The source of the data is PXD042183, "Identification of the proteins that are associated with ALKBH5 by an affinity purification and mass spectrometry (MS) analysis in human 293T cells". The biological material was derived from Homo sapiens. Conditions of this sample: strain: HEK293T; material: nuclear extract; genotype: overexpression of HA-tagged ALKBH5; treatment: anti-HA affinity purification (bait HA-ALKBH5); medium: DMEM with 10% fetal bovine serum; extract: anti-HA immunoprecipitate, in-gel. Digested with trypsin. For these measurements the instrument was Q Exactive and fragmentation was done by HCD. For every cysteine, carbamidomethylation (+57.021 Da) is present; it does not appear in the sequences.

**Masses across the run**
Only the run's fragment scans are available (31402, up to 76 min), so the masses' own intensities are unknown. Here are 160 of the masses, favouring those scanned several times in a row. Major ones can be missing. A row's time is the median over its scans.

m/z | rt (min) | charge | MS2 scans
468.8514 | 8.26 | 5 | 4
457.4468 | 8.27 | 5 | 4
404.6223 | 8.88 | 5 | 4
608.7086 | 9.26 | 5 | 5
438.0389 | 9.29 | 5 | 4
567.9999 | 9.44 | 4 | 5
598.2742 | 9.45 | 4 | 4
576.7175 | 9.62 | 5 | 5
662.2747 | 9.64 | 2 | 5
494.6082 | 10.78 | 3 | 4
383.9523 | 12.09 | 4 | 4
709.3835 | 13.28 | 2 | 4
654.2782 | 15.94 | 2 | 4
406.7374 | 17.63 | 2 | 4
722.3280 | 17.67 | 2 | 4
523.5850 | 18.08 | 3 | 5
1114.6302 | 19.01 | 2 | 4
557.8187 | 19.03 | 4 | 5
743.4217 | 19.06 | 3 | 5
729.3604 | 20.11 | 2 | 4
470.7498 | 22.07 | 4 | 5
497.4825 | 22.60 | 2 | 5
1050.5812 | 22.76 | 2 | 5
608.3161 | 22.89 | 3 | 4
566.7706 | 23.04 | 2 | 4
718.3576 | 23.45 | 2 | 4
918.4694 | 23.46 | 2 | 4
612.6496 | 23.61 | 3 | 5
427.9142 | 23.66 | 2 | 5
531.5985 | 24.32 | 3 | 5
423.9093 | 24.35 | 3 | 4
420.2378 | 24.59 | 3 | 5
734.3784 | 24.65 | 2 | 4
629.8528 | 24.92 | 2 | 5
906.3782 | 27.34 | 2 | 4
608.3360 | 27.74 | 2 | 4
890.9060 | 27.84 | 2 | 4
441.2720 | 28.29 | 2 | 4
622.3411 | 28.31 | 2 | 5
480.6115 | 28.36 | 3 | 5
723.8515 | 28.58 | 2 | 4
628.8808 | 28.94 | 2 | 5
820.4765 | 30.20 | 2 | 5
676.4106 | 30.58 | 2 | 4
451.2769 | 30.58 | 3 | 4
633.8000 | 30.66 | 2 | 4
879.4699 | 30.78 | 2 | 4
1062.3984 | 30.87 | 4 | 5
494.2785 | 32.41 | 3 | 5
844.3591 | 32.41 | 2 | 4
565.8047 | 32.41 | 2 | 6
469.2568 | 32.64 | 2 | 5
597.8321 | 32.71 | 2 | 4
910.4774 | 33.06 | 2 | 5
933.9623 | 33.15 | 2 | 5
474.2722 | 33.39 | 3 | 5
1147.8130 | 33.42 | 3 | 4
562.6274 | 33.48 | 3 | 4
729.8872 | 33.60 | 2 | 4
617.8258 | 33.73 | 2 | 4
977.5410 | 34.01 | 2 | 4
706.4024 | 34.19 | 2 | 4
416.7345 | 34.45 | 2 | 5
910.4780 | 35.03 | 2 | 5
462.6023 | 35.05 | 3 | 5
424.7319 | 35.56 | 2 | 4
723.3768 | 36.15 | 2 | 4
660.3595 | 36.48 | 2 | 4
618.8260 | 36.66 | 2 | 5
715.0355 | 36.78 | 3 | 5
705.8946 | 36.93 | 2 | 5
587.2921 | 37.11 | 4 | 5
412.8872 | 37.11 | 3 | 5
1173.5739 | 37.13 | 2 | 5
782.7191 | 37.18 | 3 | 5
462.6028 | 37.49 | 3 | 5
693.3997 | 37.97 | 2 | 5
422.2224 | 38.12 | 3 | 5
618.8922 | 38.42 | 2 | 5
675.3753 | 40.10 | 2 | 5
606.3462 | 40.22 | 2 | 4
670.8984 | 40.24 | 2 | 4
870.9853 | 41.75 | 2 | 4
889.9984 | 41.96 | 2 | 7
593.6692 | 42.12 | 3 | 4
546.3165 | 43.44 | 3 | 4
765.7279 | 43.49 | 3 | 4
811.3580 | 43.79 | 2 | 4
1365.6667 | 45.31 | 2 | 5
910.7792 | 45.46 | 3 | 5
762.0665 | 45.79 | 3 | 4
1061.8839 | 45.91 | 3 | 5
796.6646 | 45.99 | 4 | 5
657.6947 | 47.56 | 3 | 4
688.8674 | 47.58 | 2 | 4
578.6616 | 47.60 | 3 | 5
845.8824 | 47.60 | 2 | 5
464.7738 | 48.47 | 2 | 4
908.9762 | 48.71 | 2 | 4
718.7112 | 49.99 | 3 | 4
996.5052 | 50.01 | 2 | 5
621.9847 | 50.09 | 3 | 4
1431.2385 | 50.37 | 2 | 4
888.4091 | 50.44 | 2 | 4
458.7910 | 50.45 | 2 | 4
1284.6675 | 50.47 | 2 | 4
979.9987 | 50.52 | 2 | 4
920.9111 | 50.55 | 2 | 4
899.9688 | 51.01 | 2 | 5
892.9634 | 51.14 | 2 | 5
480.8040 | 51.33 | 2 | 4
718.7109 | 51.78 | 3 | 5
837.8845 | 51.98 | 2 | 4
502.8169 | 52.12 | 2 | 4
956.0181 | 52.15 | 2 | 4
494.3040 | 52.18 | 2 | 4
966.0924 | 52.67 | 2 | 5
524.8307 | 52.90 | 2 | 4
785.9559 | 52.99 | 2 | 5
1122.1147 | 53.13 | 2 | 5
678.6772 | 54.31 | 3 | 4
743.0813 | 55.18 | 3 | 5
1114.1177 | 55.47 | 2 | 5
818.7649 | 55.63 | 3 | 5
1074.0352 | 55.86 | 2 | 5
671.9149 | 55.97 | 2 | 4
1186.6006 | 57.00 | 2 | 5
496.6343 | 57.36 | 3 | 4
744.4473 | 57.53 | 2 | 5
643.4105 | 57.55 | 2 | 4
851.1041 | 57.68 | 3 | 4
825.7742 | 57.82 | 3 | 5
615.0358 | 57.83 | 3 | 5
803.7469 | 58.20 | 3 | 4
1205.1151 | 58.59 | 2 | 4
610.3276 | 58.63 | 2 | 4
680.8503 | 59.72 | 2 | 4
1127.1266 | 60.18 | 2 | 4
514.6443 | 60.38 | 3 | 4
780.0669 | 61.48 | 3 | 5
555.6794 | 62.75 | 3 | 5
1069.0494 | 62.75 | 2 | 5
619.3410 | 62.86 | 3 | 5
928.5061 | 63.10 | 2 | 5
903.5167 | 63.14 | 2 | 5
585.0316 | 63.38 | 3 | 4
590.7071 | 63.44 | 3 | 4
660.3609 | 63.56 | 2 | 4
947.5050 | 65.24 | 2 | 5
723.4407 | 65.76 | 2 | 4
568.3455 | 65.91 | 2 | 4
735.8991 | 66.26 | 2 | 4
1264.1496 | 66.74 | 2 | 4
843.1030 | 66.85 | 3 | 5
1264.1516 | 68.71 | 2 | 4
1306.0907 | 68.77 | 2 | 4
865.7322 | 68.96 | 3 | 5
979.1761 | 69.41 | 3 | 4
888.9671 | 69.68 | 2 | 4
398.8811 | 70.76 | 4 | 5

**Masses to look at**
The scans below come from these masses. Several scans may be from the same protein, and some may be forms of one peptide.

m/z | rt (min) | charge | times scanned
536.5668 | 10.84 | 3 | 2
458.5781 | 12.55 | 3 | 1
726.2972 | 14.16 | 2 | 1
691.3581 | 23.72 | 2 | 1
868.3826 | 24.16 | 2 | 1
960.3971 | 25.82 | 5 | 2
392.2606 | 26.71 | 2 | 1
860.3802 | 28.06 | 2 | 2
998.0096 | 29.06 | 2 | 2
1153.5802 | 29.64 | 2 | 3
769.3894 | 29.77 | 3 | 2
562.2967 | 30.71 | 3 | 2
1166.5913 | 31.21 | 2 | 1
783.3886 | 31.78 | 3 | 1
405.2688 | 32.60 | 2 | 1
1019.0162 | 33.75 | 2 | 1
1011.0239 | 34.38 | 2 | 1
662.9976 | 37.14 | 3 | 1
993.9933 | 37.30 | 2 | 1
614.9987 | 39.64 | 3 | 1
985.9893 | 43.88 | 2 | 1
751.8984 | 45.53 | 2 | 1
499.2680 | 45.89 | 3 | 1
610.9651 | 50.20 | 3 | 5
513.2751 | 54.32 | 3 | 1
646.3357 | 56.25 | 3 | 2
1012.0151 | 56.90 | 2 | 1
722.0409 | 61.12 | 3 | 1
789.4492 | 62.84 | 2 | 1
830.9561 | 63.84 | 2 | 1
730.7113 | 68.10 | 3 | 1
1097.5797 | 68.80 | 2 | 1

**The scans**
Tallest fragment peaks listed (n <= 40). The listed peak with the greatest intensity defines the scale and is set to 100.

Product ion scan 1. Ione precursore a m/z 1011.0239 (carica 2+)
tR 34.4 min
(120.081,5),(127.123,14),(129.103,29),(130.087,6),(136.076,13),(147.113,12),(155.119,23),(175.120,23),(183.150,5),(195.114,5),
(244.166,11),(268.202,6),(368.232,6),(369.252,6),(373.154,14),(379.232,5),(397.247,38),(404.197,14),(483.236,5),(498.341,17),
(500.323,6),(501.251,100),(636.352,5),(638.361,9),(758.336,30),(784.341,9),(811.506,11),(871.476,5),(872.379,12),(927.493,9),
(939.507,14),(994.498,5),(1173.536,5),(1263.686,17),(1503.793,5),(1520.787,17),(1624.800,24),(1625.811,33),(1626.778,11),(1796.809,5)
Fragment assignments: 147.113 y1; 404.197 y3; 501.251 y4; 758.336 y6; 872.379 y7; 1173.536 y10; 1624.800 y15; 155.119 b1; 268.202 b2; 397.247 b3; 638.361 b6; 1263.686 b12; 1520.787 b14; 129.103 y1-H2O; 130.087 y1-NH3; 379.232 b3-H2O; 127.123 a1; 369.252 a3; 195.114 int. PP; 1625.811 y15 isotope
Peptide call: [Delta:H(2)C(2)]-KLEPSGPISTINPCPPCK (strong, 85%)

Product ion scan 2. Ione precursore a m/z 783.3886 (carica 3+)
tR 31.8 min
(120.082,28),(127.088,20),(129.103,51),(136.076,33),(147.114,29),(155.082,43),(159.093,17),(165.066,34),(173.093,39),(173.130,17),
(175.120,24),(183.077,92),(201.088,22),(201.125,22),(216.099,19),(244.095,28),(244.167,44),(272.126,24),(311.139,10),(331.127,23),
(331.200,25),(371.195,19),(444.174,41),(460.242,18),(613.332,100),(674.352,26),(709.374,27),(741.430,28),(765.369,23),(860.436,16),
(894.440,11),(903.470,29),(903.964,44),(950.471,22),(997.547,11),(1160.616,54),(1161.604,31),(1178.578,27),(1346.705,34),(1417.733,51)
Fragment assignments: 147.114 y1; 244.167 y2; 331.200 y3; 613.332 y6; 741.430 y7; 997.547 y9; 1160.616 y10; 1346.705 y11; 1417.733 y12; 709.374 y12 2+; 903.470 y16 2+; 201.088 b2; 444.174 b4; 129.103 y1-H2O; 183.077 b2-H2O; 311.139 b3-H2O; 173.093 a2; 127.088 int. PG-CO; 155.082 int. PG; 173.130 int. TV-CO; 201.125 int. TV; 216.099 int. SQ; 244.095 int. QD; 331.127 int. SQD; 136.076 immonium Y; 159.093 immonium W
Peptide call: [Acetyl]-ASQDVSTTVAWYQQKPGQSPK (strong, 90%)

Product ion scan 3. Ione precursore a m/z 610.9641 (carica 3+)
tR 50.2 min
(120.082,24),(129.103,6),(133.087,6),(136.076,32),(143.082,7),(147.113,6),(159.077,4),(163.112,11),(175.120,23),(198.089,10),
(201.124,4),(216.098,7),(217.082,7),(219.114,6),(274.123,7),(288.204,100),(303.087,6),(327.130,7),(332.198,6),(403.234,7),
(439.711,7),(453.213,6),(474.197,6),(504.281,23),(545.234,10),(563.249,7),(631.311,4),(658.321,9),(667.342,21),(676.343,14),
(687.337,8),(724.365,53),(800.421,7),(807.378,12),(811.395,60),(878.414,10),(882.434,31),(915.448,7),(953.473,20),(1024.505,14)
Fragment assignments: no ion series assigned
Peptide call: unknown

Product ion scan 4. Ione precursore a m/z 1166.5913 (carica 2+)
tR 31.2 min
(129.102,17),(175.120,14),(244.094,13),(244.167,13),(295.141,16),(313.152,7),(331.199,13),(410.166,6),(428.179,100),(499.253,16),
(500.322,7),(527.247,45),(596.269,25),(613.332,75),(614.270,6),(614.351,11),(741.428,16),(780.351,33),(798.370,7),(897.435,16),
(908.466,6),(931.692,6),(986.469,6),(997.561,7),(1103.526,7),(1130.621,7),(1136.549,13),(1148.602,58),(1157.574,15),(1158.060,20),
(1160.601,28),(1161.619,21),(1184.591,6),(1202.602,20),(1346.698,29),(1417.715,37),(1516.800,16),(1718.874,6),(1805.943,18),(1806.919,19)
Against scan 2, the neutral mass is about 15.98 Da lighter. The peaks in common include scan 2's y2, y3, y6, y7, y9, y10, y11 and y12.
Fragment assignments: 244.167 y2; 331.199 y3; 613.332 y6; 741.428 y7; 997.561 y9; 1160.601 y10; 1346.698 y11; 1417.715 y12; 1516.800 y13; 1718.874 y15; 1805.943 y16; 313.152 b3; 428.179 b4; 527.247 b5; 614.270 b6; 986.469 b10; 129.102 y1-H2O; 499.253 y5-NH3; 295.141 b3-H2O; 410.166 b4-H2O; 596.269 b6-H2O; 798.370 b8-H2O; 897.435 b9-H2O; 1157.574 prec-H2O 2+; 1158.060 prec-NH3 2+; 244.094 int. QD
Peptide call: [Delta:H(2)C(2)]-ASQDVSTTVAWYQQKPGQSPK (moderate, 80%)

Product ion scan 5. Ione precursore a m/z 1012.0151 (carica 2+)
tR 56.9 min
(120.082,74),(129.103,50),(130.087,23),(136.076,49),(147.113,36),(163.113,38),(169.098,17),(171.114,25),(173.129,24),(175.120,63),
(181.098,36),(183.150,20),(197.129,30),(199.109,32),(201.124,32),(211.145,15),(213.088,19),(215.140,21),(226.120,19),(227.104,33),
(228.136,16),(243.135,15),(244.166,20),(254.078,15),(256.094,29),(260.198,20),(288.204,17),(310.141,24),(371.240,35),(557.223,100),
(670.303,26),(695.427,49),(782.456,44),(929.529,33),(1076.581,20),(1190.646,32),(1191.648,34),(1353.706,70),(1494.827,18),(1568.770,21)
Fragment assignments: 175.120 y1; 371.240 y3; 695.427 y6; 782.456 y7; 929.529 y8; 1076.581 y9; 1190.646 y10; 1353.706 y11; 199.109 b2; 557.223 b5; 670.303 b6; 181.098 b2-H2O; 310.141 b3-H2O; 171.114 a2; 183.150 int. PL-CO; 197.129 int. PV; 211.145 int. PL; 228.136 int. LN; 120.082 immonium F; 136.076 immonium Y; 1191.648 y10 isotope
Peptide call: [Delta:H(2)C(2)]-ATENDIYNFFSPLNPVR (strong, 90%)

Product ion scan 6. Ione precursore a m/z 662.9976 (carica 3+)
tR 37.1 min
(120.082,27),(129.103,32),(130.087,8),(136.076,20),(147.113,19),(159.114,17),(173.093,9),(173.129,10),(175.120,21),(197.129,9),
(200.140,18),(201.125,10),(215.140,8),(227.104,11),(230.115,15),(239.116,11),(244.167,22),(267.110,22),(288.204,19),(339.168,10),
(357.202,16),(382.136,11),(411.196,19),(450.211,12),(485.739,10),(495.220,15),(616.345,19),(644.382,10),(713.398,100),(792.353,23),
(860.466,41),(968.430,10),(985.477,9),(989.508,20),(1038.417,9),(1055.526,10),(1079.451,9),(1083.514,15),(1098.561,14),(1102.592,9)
Fragment assignments: 175.120 y1; 288.204 y2; 616.345 y5; 713.398 y6; 357.202 y6 2+; 860.466 y7; 989.508 y8; 1102.592 y9; 267.110 b2; 382.136 b3; 495.220 b4; 239.116 a2; 120.082 immonium F
Peptide call: HEDLKDM[Oxidation]LEFPAQELR (very strong, 99%)

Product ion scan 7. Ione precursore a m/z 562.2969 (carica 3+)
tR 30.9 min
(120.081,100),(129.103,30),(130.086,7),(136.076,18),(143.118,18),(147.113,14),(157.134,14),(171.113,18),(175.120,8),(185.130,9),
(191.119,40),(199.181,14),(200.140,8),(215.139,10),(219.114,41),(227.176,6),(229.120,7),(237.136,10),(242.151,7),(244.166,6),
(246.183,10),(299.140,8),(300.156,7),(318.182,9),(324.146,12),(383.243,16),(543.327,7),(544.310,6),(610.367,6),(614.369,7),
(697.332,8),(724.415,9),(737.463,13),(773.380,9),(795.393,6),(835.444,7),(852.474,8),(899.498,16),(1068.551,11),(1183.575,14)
Fragment assignments: 147.113 y1; 246.183 y2; 383.243 y3; 610.367 y5; 724.415 y6; 852.474 y7; 1068.551 y9; 1183.575 y10; 219.114 b2; 318.182 b3; 129.103 y1-H2O; 130.086 y1-NH3; 835.444 y7-NH3; 191.119 a2; 143.118 int. AV-CO; 157.134 int. AL-CO; 171.113 int. AV; 185.130 int. AL; 229.120 int. LD; 237.136 int. HV; 242.151 int. AVA; 300.156 int. ALD; 120.081 immonium F
Peptide call: FAVALDSEQNNIHVK (very strong, 99%)

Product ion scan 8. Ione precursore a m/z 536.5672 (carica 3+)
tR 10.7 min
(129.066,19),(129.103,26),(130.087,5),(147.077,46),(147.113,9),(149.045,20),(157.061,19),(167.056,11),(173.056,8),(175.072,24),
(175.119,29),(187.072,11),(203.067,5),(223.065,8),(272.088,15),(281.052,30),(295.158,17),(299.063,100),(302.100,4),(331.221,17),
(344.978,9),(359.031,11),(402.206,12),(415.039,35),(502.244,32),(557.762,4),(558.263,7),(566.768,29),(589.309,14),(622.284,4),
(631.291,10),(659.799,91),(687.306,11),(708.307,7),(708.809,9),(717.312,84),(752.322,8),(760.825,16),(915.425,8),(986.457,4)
Fragment assignments: 175.119 y1; 331.221 y2; 589.309 y4; 295.158 y4 2+; 402.206 y6 2+; 502.244 y8 2+; 566.768 y9 2+; 631.291 y10 2+; 659.799 y11 2+; 717.312 y12 2+; 760.825 y13 2+; 175.072 b2; 687.306 y5-NH3; 915.425 y7-NH3; 986.457 y8-NH3; 557.762 y9-H2O 2+; 622.284 y10-H2O 2+; 708.307 y12-H2O 2+; 752.322 y13-NH3 2+; 157.061 b2-H2O; 272.088 b3-H2O; 147.077 a2; 173.056 int. DG; 187.072 int. GE; 203.067 int. SD; 302.100 int. DGE; 708.809 y12-H2O 2+ isotope
Peptide call: SSDGEEAEVDEERR (very strong, 99%)

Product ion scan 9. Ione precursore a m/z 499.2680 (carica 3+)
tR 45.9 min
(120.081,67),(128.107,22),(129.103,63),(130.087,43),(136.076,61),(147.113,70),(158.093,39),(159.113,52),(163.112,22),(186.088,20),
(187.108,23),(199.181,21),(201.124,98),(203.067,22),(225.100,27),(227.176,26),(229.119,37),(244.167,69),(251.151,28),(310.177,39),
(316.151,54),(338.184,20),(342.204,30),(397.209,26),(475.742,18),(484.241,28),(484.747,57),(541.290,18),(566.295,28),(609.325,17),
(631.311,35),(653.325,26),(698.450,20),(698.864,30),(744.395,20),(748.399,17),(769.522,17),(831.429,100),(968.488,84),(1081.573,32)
Fragment assignments: 147.113 y1; 310.177 y2; 397.209 y3; 484.241 y4; 631.311 y5; 744.395 y6; 831.429 y7; 968.488 y8; 484.747 y8 2+; 1081.573 y9; 541.290 y9 2+; 698.864 y12 2+; 187.108 b2; 129.103 y1-H2O; 130.087 y1-NH3; 475.742 y8-H2O 2+; 159.113 a2; 748.399 prec 2+; 199.181 int. IL-CO; 201.124 int. SI; 203.067 int. SD; 225.100 int. HS; 227.176 int. IL; 229.119 int. DI; 251.151 int. LH; 316.151 int. SDI; 338.184 int. LHS; 342.204 int. DIL; 120.081 immonium F; 136.076 immonium Y
Peptide call: VSDILHSIFSSYK (very strong, 99%)

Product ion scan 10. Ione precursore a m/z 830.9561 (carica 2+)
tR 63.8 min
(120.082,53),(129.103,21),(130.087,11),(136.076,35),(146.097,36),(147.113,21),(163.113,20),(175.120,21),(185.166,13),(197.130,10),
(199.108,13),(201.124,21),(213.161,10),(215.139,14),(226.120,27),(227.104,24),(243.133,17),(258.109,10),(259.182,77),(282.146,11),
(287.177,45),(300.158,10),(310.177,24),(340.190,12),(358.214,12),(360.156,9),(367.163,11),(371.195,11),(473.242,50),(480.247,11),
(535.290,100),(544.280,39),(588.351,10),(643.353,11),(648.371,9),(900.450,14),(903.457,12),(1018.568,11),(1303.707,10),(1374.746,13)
Fragment assignments: 147.113 y1; 310.177 y2; 535.290 y4; 648.371 y5; 1018.568 y8; 1303.707 y11; 287.177 b2; 358.214 b3; 473.242 b4; 544.280 b5; 643.353 b6; 900.450 b8; 129.103 y1-H2O; 130.087 y1-NH3; 259.182 a2; 215.139 int. EL-CO; 226.120 int. PQ; 243.133 int. EL; 258.109 int. QE; 371.195 int. QEL; 120.082 immonium F; 136.076 immonium Y
Peptide call: [Delta:H(2)C(2)]-LFADAVQELLPQYK (strong, 90%)

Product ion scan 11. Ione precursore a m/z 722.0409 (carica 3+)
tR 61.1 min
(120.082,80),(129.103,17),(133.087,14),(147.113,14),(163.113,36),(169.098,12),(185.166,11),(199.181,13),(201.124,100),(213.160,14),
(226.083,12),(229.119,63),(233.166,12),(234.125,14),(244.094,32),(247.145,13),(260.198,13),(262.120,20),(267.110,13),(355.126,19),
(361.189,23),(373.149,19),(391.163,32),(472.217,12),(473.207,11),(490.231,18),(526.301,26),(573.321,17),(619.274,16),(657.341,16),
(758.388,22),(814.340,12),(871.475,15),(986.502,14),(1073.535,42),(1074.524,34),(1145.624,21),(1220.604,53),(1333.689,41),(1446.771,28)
Fragment assignments: 147.113 y1; 260.198 y2; 526.301 y4; 657.341 y5; 758.388 y6; 871.475 y7; 986.502 y8; 1073.535 y9; 1220.604 y10; 1333.689 y11; 1446.771 y12; 229.119 b2; 619.274 b5; 129.103 y1-H2O; 201.124 a2; 185.166 int. VI-CO; 213.160 int. VI; 226.083 int. EN-H2O; 234.125 int. NF-CO; 244.094 int. EN; 247.145 int. FV; 262.120 int. NF; 267.110 int. HE; 361.189 int. NFV; 373.149 int. ENF-H2O; 391.163 int. ENF; 490.231 int. ENFV; 120.082 immonium F
Peptide call: VEENFVILFSDLTMHELK (very strong, 99%)

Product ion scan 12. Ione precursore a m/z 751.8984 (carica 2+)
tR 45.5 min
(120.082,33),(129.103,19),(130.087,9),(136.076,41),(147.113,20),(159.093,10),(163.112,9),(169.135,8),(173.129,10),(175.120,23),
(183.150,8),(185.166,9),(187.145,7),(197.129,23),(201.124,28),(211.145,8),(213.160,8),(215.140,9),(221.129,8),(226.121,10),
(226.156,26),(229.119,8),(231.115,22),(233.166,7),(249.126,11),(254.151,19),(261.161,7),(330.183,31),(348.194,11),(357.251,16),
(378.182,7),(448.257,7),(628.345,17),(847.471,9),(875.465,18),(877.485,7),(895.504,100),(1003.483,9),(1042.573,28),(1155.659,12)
Fragment assignments: 147.113 y1; 357.251 y3; 197.129 b2; 129.103 y1-H2O; 130.087 y1-NH3; 169.135 a2; 136.076 immonium Y; 159.093 immonium W
Peptide call: [Delta:H(2)C(2)]-LGYWNQQMVPIK (very weak, 35%)

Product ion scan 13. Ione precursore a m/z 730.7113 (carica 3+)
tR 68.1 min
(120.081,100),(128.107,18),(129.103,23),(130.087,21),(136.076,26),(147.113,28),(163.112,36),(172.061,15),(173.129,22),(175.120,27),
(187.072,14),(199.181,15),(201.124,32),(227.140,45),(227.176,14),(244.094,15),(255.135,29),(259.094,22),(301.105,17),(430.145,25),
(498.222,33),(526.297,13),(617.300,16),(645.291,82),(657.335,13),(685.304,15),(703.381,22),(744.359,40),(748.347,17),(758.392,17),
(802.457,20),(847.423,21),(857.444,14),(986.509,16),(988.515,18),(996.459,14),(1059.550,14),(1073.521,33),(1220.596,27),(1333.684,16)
Against scan 11, the neutral mass is about 26.01 Da heavier. Shared peaks include that scan's y1, y4, y5, y6, y8, y9, y10 and y11. Shifted by that mass: scan 11's b2 to 255.135, b5 to 645.291.
Fragment assignments: 147.113 y1; 526.297 y4; 657.335 y5; 758.392 y6; 986.509 y8; 1073.521 y9; 1220.596 y10; 1333.684 y11; 255.135 b2; 498.222 b4; 645.291 b5; 744.359 b6; 857.444 b7; 129.103 y1-H2O; 130.087 y1-NH3; 227.140 a2; 199.181 int. IL-CO; 227.176 int. IL; 244.094 int. EN; 259.094 int. EE; 120.081 immonium F
Peptide call: [Delta:H(2)C(2)]-VEENFVILFSDLTMHELK (strong, 90%)

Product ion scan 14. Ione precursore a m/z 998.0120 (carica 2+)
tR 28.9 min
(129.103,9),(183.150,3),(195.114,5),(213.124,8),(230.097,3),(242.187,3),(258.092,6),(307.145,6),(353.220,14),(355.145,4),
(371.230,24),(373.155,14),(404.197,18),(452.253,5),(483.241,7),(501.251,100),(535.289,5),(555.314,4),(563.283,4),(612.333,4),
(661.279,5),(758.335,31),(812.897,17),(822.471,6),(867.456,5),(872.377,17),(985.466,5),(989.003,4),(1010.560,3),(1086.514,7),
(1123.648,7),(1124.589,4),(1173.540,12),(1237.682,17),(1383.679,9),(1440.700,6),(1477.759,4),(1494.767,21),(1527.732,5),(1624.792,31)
Relative to scan 1, the neutral mass is about 26.02 Da lighter. The peaks in common include scan 1's y3, y4, y6, y7, y10 and y15. Shifted by that mass: that scan's b3 to 371.230, b6 to 612.333, b12 to 1237.682, b14 to 1494.767.
Fragment assignments: 307.145 y2; 404.197 y3; 501.251 y4; 661.279 y5; 758.335 y6; 872.377 y7; 985.466 y8; 1086.514 y9; 1173.540 y10; 1383.679 y12; 1440.700 y13; 1527.732 y14; 1624.792 y15; 812.897 y15 2+; 242.187 b2; 371.230 b3; 555.314 b5; 612.333 b6; 822.471 b8; 1010.560 b10; 1123.648 b11; 1237.682 b12; 1494.767 b14; 129.103 y1-H2O; 483.241 y4-H2O; 353.220 b3-H2O; 989.003 prec-H2O 2+; 195.114 int. PP; 230.097 int. PC-CO; 258.092 int. PC; 355.145 int. PCP; 452.253 int. PSGPI
Peptide call: KLEPSGPISTINPCPPCK (very strong, 99%)

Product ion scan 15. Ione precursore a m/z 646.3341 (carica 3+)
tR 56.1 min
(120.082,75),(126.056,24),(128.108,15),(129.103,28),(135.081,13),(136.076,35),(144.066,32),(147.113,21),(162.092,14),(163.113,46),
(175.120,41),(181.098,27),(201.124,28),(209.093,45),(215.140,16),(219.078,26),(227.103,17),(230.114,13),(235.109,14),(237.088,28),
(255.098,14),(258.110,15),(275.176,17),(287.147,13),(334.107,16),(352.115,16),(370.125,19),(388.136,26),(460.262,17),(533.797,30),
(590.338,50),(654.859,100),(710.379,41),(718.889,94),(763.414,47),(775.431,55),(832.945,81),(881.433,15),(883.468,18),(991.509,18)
Fragment assignments: 175.120 y1; 763.414 y7; 460.262 y8 2+; 533.797 y9 2+; 590.338 y10 2+; 654.859 y11 2+; 718.889 y12 2+; 775.431 y13 2+; 832.945 y14 2+; 883.468 y15 2+; 388.136 b3; 710.379 y12-NH3 2+; 255.098 b2-H2O; 370.125 b3-H2O; 144.066 a1; 201.124 int. SI; 230.114 int. QE-CO; 258.110 int. QE; 120.082 immonium F
Peptide call: [Acetyl]-ETDLQELFRPFGSISR (strong, 85%)

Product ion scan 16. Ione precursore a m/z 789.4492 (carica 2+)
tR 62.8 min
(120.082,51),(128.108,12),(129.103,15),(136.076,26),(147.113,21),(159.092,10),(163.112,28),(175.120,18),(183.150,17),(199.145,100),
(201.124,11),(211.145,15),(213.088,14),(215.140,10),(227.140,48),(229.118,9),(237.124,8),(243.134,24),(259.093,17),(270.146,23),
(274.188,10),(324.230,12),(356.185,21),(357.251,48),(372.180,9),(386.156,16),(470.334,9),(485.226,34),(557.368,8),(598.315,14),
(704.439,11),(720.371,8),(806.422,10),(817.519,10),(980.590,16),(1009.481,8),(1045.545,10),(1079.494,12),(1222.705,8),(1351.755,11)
Fragment assignments: 147.113 y1; 357.251 y3; 470.334 y4; 557.368 y5; 704.439 y6; 817.519 y7; 980.590 y8; 1222.705 y10; 1351.755 y11; 227.140 b2; 356.185 b3; 485.226 b4; 598.315 b5; 129.103 y1-H2O; 199.145 a2; 183.150 int. LP-CO; 201.124 int. SL; 211.145 int. LP; 215.140 int. LE-CO; 243.134 int. LE; 259.093 int. EE; 324.230 int. LPI; 372.180 int. LEE; 120.082 immonium F; 136.076 immonium Y
Peptide call: [Delta:H(2)C(2)]-SLEEIYLFSLPIK (strong, 85%)

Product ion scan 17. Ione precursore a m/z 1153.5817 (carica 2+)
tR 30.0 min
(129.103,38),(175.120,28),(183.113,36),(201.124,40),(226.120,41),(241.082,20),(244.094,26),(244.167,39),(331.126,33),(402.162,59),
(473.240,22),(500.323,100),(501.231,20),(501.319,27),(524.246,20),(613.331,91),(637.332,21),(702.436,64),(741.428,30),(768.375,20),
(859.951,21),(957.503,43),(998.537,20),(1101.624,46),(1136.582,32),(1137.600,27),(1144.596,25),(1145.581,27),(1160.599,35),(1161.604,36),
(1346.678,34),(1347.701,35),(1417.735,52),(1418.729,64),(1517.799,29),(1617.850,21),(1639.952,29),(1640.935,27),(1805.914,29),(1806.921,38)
Against scan 2, the neutral mass is about 42.00 Da lighter. Shared peaks include scan 2's y2, y6, y7, y10, y11 and y12.
Fragment assignments: 244.167 y2; 613.331 y6; 741.428 y7; 1160.599 y10; 1346.678 y11; 1417.735 y12; 1617.850 y14; 859.951 y15 2+; 1805.914 y16; 402.162 b4; 501.231 b5; 129.103 y1-H2O; 331.126 int. SQD; 1161.604 y10 isotope; 1418.729 y12 isotope; 1806.921 y16 isotope
Peptide call: ASQDVSTTVAWYQQKPGQSPK (very strong, 99%)

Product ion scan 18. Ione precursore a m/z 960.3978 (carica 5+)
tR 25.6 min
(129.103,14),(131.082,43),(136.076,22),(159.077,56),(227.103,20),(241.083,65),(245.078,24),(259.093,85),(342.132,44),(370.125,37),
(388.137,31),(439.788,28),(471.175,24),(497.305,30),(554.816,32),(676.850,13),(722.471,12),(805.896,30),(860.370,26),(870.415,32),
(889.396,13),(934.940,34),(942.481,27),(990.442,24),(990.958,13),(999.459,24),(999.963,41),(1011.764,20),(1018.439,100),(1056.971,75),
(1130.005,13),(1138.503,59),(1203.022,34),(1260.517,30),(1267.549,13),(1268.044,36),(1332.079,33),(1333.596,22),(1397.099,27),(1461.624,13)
Fragment assignments: 722.471 y6; 439.788 y7 2+; 497.305 y8 2+; 554.816 y9 2+; 676.850 y11 2+; 805.896 y13 2+; 870.415 y14 2+; 934.940 y15 2+; 999.459 y16 2+; 1056.971 y17 2+; 1138.503 y18 2+; 1203.022 y19 2+; 1267.549 y20 2+; 1332.079 y21 2+; 159.077 b2; 889.396 b9; 1018.439 b10; 990.442 y16-H2O 2+; 990.958 y16-NH3 2+; 1130.005 y18-NH3 2+; 131.082 a2; 227.103 int. EP; 241.083 int. EE-H2O; 245.078 int. ED; 259.093 int. EE; 342.132 int. PED; 370.125 int. EEE-H2O; 388.137 int. EEE; 471.175 int. EPED; 136.076 immonium Y; 999.963 y16 2+ isotope; 1268.044 y20 2+ isotope
Peptide call: SAAGSEKEEEPEDEEEEEEEEEYDEEEEEEDDDRPPKKPR via the M+2 peak (strong, 90%)

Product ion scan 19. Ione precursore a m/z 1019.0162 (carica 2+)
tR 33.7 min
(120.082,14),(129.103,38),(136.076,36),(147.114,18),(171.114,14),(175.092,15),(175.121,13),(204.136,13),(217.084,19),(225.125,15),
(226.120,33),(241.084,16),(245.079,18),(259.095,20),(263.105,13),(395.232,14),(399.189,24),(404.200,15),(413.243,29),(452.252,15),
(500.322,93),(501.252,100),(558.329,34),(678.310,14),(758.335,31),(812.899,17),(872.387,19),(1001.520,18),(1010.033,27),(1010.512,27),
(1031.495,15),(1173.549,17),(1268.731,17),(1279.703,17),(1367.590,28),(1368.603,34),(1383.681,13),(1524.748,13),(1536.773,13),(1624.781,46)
Fragment assignments: 147.114 y1; 404.200 y3; 501.252 y4; 758.335 y6; 872.387 y7; 1173.549 y10; 1383.681 y12; 1624.781 y15; 812.899 y15 2+; 171.114 b1; 413.243 b3; 1279.703 b12; 1536.773 b14; 129.103 y1-H2O; 395.232 b3-H2O; 1010.512 prec-NH3 2+; 452.252 int. PSGPI
Peptide call: [Acetyl]-KLEPSGPISTINPCPPCK (weak, 50%)

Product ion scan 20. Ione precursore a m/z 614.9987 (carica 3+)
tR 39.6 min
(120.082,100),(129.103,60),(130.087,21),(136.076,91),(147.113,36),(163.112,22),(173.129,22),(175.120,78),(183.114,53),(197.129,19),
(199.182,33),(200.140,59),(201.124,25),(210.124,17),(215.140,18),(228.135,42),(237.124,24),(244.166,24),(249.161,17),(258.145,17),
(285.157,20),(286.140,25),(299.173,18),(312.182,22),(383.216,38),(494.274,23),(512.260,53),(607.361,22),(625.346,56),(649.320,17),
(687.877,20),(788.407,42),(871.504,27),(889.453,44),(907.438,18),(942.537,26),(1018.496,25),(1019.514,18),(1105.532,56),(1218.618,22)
Fragment assignments: 175.120 y1; 312.182 y2; 383.216 y3; 512.260 y4; 625.346 y5; 788.407 y6; 889.453 y7; 1018.496 y8; 1105.532 y9; 228.135 b2; 210.124 b2-H2O; 494.274 b5-H2O; 607.361 b6-H2O; 200.140 a2; 173.129 int. LS-CO; 183.114 int. LS-H2O; 201.124 int. LS; 285.157 int. VQG; 299.173 int. QGL; 136.076 immonium Y
Peptide call: QVVQGLLSETYLEAHR (very strong, 99%)

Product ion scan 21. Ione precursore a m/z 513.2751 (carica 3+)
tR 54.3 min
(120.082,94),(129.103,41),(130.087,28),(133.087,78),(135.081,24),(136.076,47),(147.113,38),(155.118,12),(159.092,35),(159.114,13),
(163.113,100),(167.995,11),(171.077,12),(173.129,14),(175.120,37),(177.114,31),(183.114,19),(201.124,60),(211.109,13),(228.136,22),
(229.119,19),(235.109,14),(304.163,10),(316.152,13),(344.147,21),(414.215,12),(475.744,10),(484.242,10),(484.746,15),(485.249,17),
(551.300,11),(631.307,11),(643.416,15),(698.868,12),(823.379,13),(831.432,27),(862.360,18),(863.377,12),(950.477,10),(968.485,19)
Compared with scan 9, the neutral mass is about 42.02 Da heavier. Recurring here: that scan's y1, y4, y5, y7, y8, y8 2+ and y12 2+.
Fragment assignments: 147.113 y1; 484.242 y4; 631.307 y5; 831.432 y7; 968.485 y8; 484.746 y8 2+; 698.868 y12 2+; 229.119 b2; 344.147 b3; 129.103 y1-H2O; 130.087 y1-NH3; 950.477 y8-H2O; 475.744 y8-H2O 2+; 211.109 b2-H2O; 201.124 a2; 235.109 int. FS; 316.152 int. SDI; 485.249 int. HSIF; 120.082 immonium F; 136.076 immonium Y
Peptide call: [Acetyl]-VSDILHSIFSSYK (strong, 85%)

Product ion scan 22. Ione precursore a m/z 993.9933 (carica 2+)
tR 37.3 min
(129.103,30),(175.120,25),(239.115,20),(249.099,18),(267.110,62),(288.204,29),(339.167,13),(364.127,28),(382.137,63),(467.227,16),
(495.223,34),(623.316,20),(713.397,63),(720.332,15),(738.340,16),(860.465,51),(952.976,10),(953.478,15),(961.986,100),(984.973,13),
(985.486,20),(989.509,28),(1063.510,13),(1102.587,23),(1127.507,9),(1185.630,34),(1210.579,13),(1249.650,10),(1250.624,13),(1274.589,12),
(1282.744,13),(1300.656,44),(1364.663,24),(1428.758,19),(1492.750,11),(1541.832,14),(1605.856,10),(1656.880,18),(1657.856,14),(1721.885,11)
The same neutral mass as scan 6, at another charge and at about the same time. Recurring here: that scan's b3, b4, y1, y2, y6, y7, y8 and y9.
Fragment assignments: 175.120 y1; 288.204 y2; 713.397 y6; 860.465 y7; 989.509 y8; 1102.587 y9; 1364.663 y11; 1492.750 y12; 267.110 b2; 382.137 b3; 495.223 b4; 623.316 b5; 738.340 b6; 1127.507 b9; 1185.630 y10-CH4SO; 1300.656 y11-CH4SO; 1428.758 y12-CH4SO; 1541.832 y13-CH4SO; 249.099 b2-H2O; 364.127 b3-H2O; 720.332 b6-H2O; 1063.510 b9-CH4SO; 1210.579 b10-CH4SO; 239.115 a2; 467.227 a4; 961.986 prec-CH4SO 2+; 984.973 prec-H2O 2+
Peptide call: HEDLKDM[Oxidation]LEFPAQELR (very strong, 99%)

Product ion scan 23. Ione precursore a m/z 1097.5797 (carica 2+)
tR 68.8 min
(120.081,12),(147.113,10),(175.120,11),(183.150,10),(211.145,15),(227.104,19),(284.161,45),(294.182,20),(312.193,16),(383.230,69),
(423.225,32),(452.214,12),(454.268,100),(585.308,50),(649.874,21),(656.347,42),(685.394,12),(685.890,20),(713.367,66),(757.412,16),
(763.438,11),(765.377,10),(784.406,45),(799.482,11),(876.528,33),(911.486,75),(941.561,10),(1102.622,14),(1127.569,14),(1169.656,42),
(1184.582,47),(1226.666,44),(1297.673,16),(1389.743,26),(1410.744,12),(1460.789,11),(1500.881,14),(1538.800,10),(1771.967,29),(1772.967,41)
Fragment assignments: 147.113 y1; 757.412 y7; 911.486 y9; 1127.569 y11; 1184.582 y12; 1297.673 y13; 1410.744 y14; 1538.800 y16; 284.161 b3; 383.230 b4; 454.268 b5; 585.308 b6; 656.347 b7; 713.367 b8; 784.406 b9; 227.104 int. EP; 452.214 int. PGPAE
Peptide call: [Acetyl]-AVAVAMAGALIGSEPGPAEELAK (very strong, 99%)

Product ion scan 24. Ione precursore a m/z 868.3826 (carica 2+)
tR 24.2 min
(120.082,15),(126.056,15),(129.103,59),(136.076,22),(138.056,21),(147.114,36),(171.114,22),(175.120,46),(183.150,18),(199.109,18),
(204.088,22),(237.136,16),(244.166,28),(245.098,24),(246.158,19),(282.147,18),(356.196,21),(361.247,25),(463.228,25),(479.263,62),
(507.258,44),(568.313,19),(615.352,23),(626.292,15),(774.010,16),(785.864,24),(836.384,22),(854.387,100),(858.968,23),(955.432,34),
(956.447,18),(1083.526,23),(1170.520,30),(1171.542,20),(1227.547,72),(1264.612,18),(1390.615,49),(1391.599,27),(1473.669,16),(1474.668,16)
Fragment assignments: 175.120 y1; 463.228 y5; 626.292 y6; 854.387 y8; 955.432 y9; 1170.520 y11; 1227.547 y12; 1390.615 y13; 199.109 b2; 282.147 b3-CH4SO; 171.114 a2; 836.384 prec-CH4SO 2+; 136.076 immonium Y
Peptide call: TPM[Oxidation]YGSQTPMYGSGSR (very strong, 99%)

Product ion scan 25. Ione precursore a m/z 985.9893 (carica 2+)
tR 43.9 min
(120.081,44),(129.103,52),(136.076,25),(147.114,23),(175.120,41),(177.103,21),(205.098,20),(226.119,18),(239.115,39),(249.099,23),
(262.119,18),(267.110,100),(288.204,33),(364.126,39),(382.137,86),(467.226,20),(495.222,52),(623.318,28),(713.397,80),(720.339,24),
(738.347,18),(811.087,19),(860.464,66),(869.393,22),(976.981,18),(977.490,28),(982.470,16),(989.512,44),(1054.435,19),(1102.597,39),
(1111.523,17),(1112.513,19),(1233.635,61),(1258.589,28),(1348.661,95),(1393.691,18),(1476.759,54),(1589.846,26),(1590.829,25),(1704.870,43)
Relative to scan 6, this peptide measures about 16.01 Da lighter. The peaks in common include scan 6's b3, b4, y1, y2, y6, y7, y8 and y9.
Fragment assignments: 175.120 y1; 288.204 y2; 713.397 y6; 860.464 y7; 989.512 y8; 1102.597 y9; 1233.635 y10; 1348.661 y11; 1476.759 y12; 1589.846 y13; 1704.870 y14; 267.110 b2; 382.137 b3; 495.222 b4; 623.318 b5; 738.347 b6; 869.393 b7; 982.470 b8; 1111.523 b9; 1258.589 b10; 249.099 b2-H2O; 364.126 b3-H2O; 720.339 b6-H2O; 239.115 a2; 467.226 a4; 976.981 prec-H2O 2+; 120.081 immonium F; 977.490 prec-H2O 2+ isotope
Peptide call: HEDLKDMLEFPAQELR (very strong, 99%)

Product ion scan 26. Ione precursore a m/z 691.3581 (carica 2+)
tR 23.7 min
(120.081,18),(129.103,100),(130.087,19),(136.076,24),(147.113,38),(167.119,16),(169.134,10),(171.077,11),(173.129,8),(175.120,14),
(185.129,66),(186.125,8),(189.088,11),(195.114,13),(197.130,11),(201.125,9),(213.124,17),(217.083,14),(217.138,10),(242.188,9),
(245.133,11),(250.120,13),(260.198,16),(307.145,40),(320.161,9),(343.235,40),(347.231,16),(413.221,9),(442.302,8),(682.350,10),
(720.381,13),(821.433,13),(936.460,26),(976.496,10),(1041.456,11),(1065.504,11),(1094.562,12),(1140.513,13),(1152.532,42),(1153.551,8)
Fragment assignments: 147.113 y1; 307.145 y2; 1041.456 y9; 1140.513 y10; 242.188 b2; 976.496 b9; 129.103 y1-H2O; 130.087 y1-NH3; 682.350 prec-H2O 2+; 120.081 immonium F
Peptide call: KLVENGGMFVCK (strong, 90%)

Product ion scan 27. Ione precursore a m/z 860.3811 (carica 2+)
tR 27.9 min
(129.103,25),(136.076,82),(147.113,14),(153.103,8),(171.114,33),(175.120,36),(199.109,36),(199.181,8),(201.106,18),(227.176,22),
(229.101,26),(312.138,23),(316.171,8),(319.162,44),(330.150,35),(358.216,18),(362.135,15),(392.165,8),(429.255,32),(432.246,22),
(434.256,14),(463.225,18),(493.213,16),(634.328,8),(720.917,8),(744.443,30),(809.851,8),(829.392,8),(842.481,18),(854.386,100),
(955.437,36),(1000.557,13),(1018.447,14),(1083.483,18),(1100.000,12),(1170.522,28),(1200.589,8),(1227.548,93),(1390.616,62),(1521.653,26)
Relative to scan 24, the neutral mass is about 16.00 Da lighter. Shared peaks include that scan's b2, y1, y5, y8, y9, y11, y12 and y13.
Fragment assignments: 175.120 y1; 463.225 y5; 854.386 y8; 955.437 y9; 1083.483 y10; 1170.522 y11; 1227.548 y12; 1390.616 y13; 1521.653 y14; 809.851 y15 2+; 199.109 b2; 330.150 b3; 493.213 b4; 312.138 b3-H2O; 171.114 a2; 201.106 int. PM-CO; 229.101 int. PM; 392.165 int. PMY; 136.076 immonium Y
Peptide call: TPMYGSQTPMYGSGSR (very strong, 99%)

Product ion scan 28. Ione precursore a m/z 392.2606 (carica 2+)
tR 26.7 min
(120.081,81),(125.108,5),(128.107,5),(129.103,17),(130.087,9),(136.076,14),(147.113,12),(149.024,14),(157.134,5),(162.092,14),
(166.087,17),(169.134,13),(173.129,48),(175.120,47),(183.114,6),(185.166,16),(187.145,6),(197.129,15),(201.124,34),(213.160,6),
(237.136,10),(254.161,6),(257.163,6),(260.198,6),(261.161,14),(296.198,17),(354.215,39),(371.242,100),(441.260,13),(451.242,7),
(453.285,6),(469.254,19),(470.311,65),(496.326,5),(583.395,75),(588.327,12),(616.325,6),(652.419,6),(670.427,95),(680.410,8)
Fragment assignments: 175.120 y1; 371.242 y3; 470.311 y4; 583.395 y5; 670.427 y6; 201.124 b2; 257.163 y2-NH3; 354.215 y3-NH3; 453.285 y4-NH3; 652.419 y6-H2O; 183.114 b2-H2O; 296.198 b3-H2O; 173.129 a2; 169.134 int. VP-CO; 185.166 int. IV-CO; 197.129 int. VP; 213.160 int. IV
Peptide call: LSIVPVR (very strong, 99%)

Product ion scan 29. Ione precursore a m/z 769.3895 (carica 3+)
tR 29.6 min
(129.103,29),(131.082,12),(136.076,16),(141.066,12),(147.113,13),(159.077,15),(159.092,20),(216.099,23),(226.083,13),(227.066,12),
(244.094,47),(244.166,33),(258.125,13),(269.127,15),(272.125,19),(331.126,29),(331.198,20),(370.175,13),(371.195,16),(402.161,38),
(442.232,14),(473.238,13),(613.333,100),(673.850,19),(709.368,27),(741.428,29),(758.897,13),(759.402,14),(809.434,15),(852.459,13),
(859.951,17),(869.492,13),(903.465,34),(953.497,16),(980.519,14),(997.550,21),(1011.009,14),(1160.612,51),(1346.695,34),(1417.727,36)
Same neutral mass as scan 17, at another charge and at about the same time. Shared peaks include that scan's b4, y2, y6, y7, y10, y11, y12 and y15 2+.
Fragment assignments: 147.113 y1; 244.166 y2; 331.198 y3; 613.333 y6; 741.428 y7; 869.492 y8; 997.550 y9; 1160.612 y10; 1346.695 y11; 673.850 y11 2+; 1417.727 y12; 709.368 y12 2+; 758.897 y13 2+; 809.434 y14 2+; 859.951 y15 2+; 903.465 y16 2+; 159.077 b2; 402.161 b4; 129.103 y1-H2O; 442.232 y4-NH3; 852.459 y8-NH3; 980.519 y9-NH3; 141.066 b2-H2O; 269.127 b3-H2O; 131.082 a2; 216.099 int. SQ; 244.094 int. QD; 258.125 int. AW; 331.126 int. SQD; 370.175 int. PGQS; 136.076 immonium Y; 159.092 immonium W; 759.402 y13 2+ isotope
Peptide call: ASQDVSTTVAWYQQKPGQSPK (very strong, 99%)

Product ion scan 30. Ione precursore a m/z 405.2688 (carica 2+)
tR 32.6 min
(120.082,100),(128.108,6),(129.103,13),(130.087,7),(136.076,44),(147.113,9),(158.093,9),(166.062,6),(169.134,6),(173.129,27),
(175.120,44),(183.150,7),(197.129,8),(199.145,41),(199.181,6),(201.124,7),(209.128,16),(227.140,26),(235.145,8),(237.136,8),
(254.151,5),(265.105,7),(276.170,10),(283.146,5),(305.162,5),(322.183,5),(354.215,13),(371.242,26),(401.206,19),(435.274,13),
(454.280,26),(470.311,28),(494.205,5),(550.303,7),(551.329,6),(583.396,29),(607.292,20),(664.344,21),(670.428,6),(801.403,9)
Compared with scan 28, the neutral mass is about 26.02 Da heavier. Recurring here: scan 28's y1, y3, y4, y5 and y6. Moved by the same mass: scan 28's b2 to 227.140.
Fragment assignments: 175.120 y1; 371.242 y3; 470.311 y4; 583.396 y5; 670.428 y6; 227.140 b2; 158.093 y1-NH3; 354.215 y3-NH3; 209.128 b2-H2O; 199.145 a2
Peptide call: [Delta:H(2)C(2)]-LSIVPVR (strong, 90%)

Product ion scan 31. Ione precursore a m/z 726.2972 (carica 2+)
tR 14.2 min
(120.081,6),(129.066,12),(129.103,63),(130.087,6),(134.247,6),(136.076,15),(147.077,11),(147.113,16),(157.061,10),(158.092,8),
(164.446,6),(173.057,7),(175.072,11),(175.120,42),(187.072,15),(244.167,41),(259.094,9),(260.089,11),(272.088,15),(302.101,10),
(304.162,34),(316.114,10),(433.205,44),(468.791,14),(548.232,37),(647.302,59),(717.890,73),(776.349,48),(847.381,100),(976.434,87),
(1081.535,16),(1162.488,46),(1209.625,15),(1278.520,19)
Compared with scan 8, this peptide measures about 156.10 Da lighter. The peaks in common include scan 8's b2 and y1. Shifted by that mass: scan 8's y4 to 433.205 (y3 here).
Fragment assignments: 175.120 y1; 304.162 y2; 433.205 y3; 548.232 y4; 647.302 y5; 776.349 y6; 847.381 y7; 1162.488 y10; 175.072 b2; 158.092 y1-NH3; 157.061 b2-H2O; 272.088 b3-H2O; 147.077 a2; 173.057 int. DG; 187.072 int. GE; 259.094 int. EE; 260.089 int. SDG; 302.101 int. DGE; 316.114 int. GEE
Peptide call: SSDGEEAEVDEER (very strong, 99%)

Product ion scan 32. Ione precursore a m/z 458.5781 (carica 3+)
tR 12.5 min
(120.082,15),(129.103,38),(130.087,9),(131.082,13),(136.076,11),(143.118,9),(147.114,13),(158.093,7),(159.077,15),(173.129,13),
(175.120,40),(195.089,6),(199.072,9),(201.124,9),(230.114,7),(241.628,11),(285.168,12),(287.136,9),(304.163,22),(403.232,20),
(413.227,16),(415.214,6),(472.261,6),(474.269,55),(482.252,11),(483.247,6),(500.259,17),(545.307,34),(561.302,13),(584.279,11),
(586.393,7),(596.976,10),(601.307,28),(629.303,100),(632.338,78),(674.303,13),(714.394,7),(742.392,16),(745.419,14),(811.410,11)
Fragment assignments: 175.120 y1; 304.163 y2; 403.232 y3; 474.269 y4; 545.307 y5; 632.338 y6; 745.419 y7; 285.168 b2; 413.227 b3; 500.259 b4; 629.303 b5; 742.392 b6; 415.214 b7 2+; 158.093 y1-NH3; 287.136 y2-NH3; 482.252 b4-H2O; 241.628 b4-H2O 2+; 811.410 b7-H2O; 472.261 a4; 601.307 a5; 714.394 a6; 131.082 int. SA-CO; 159.077 int. SA; 173.129 int. IS-CO; 201.124 int. IS; 230.114 int. SAA
Peptide call: RQQSEISAAVER (very strong, 99%)

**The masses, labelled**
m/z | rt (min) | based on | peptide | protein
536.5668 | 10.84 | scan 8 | SSDGEEAEVDEERR | SUPT5H
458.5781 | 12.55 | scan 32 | RQQSEISAAVER | PRRC2C
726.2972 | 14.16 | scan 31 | SSDGEEAEVDEER | SUPT5H
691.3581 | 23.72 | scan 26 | KLVENGGMFVCK | SUPT5H
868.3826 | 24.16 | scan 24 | TPM[Oxidation]YGSQTPMYGSGSR | SUPT5H
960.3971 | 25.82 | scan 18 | SAAGSEKEEEPEDEEEEEEEEEYDEEEEEEDDDRPPKKPR via the M+2 peak | SUPT5H
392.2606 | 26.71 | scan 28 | LSIVPVR | RPS2
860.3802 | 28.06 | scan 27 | TPMYGSQTPMYGSGSR | SUPT5H
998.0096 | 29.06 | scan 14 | KLEPSGPISTINPCPPCK | -
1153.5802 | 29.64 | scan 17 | ASQDVSTTVAWYQQKPGQSPK | -
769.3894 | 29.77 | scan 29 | ASQDVSTTVAWYQQKPGQSPK | -
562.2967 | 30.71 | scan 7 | FAVALDSEQNNIHVK | SUPT5H
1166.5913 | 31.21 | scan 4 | [Delta:H(2)C(2)]-ASQDVSTTVAWYQQKPGQSPK (uncertain) | -
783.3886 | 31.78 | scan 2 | [Acetyl]-ASQDVSTTVAWYQQKPGQSPK | -
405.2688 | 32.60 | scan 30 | [Delta:H(2)C(2)]-LSIVPVR | RPS2
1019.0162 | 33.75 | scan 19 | [Acetyl]-KLEPSGPISTINPCPPCK (only a guess) | -
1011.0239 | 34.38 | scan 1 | [Delta:H(2)C(2)]-KLEPSGPISTINPCPPCK | -
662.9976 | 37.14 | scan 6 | HEDLKDM[Oxidation]LEFPAQELR | SUPT5H
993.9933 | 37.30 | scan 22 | HEDLKDM[Oxidation]LEFPAQELR | SUPT5H
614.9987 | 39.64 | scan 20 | QVVQGLLSETYLEAHR | MCM7
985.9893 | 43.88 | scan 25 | HEDLKDMLEFPAQELR | SUPT5H
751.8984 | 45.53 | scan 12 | [Delta:H(2)C(2)]-LGYWNQQMVPIK (only a guess) | SUPT5H, if the peptide is right
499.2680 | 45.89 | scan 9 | VSDILHSIFSSYK | IPO5
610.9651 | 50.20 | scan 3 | unknown | -
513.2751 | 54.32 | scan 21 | [Acetyl]-VSDILHSIFSSYK | IPO5
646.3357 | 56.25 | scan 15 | [Acetyl]-ETDLQELFRPFGSISR | EIF3G
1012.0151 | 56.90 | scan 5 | [Delta:H(2)C(2)]-ATENDIYNFFSPLNPVR | HNRNPH1 (or a close relative)
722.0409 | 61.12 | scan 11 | VEENFVILFSDLTMHELK | SUPT5H
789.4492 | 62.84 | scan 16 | [Delta:H(2)C(2)]-SLEEIYLFSLPIK | RPS2
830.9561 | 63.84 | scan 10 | [Delta:H(2)C(2)]-LFADAVQELLPQYK | MCM7
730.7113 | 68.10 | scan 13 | [Delta:H(2)C(2)]-VEENFVILFSDLTMHELK | SUPT5H
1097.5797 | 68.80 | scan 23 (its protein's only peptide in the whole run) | [Acetyl]-AVAVAMAGALIGSEPGPAEELAK | DHX8 (rests on one peptide)

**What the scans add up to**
- Scans 6, 7, 8, 11, 13, 18, 22, 24, 25, 26, 27 and 31: 8 peptides of Transcription elongation factor SPT5 (SUPT5H, O00267). These scans cover residues 18-71, 454-469, 495-512, 583-597, 628-639 and 768-783 of its 1087 residues. Scan 12 may belong here too.
- Scans 10 and 20: 2 peptides of DNA replication licensing factor MCM7 (MCM7, P33993). These scans cover residues 76-89 and 287-302 of its 719 residues.
- Scans 16, 28 and 30: 2 peptides of Small ribosomal subunit protein uS5 (RPS2, P15880). These scans cover residues 77-89 and 160-166 of its 293 residues.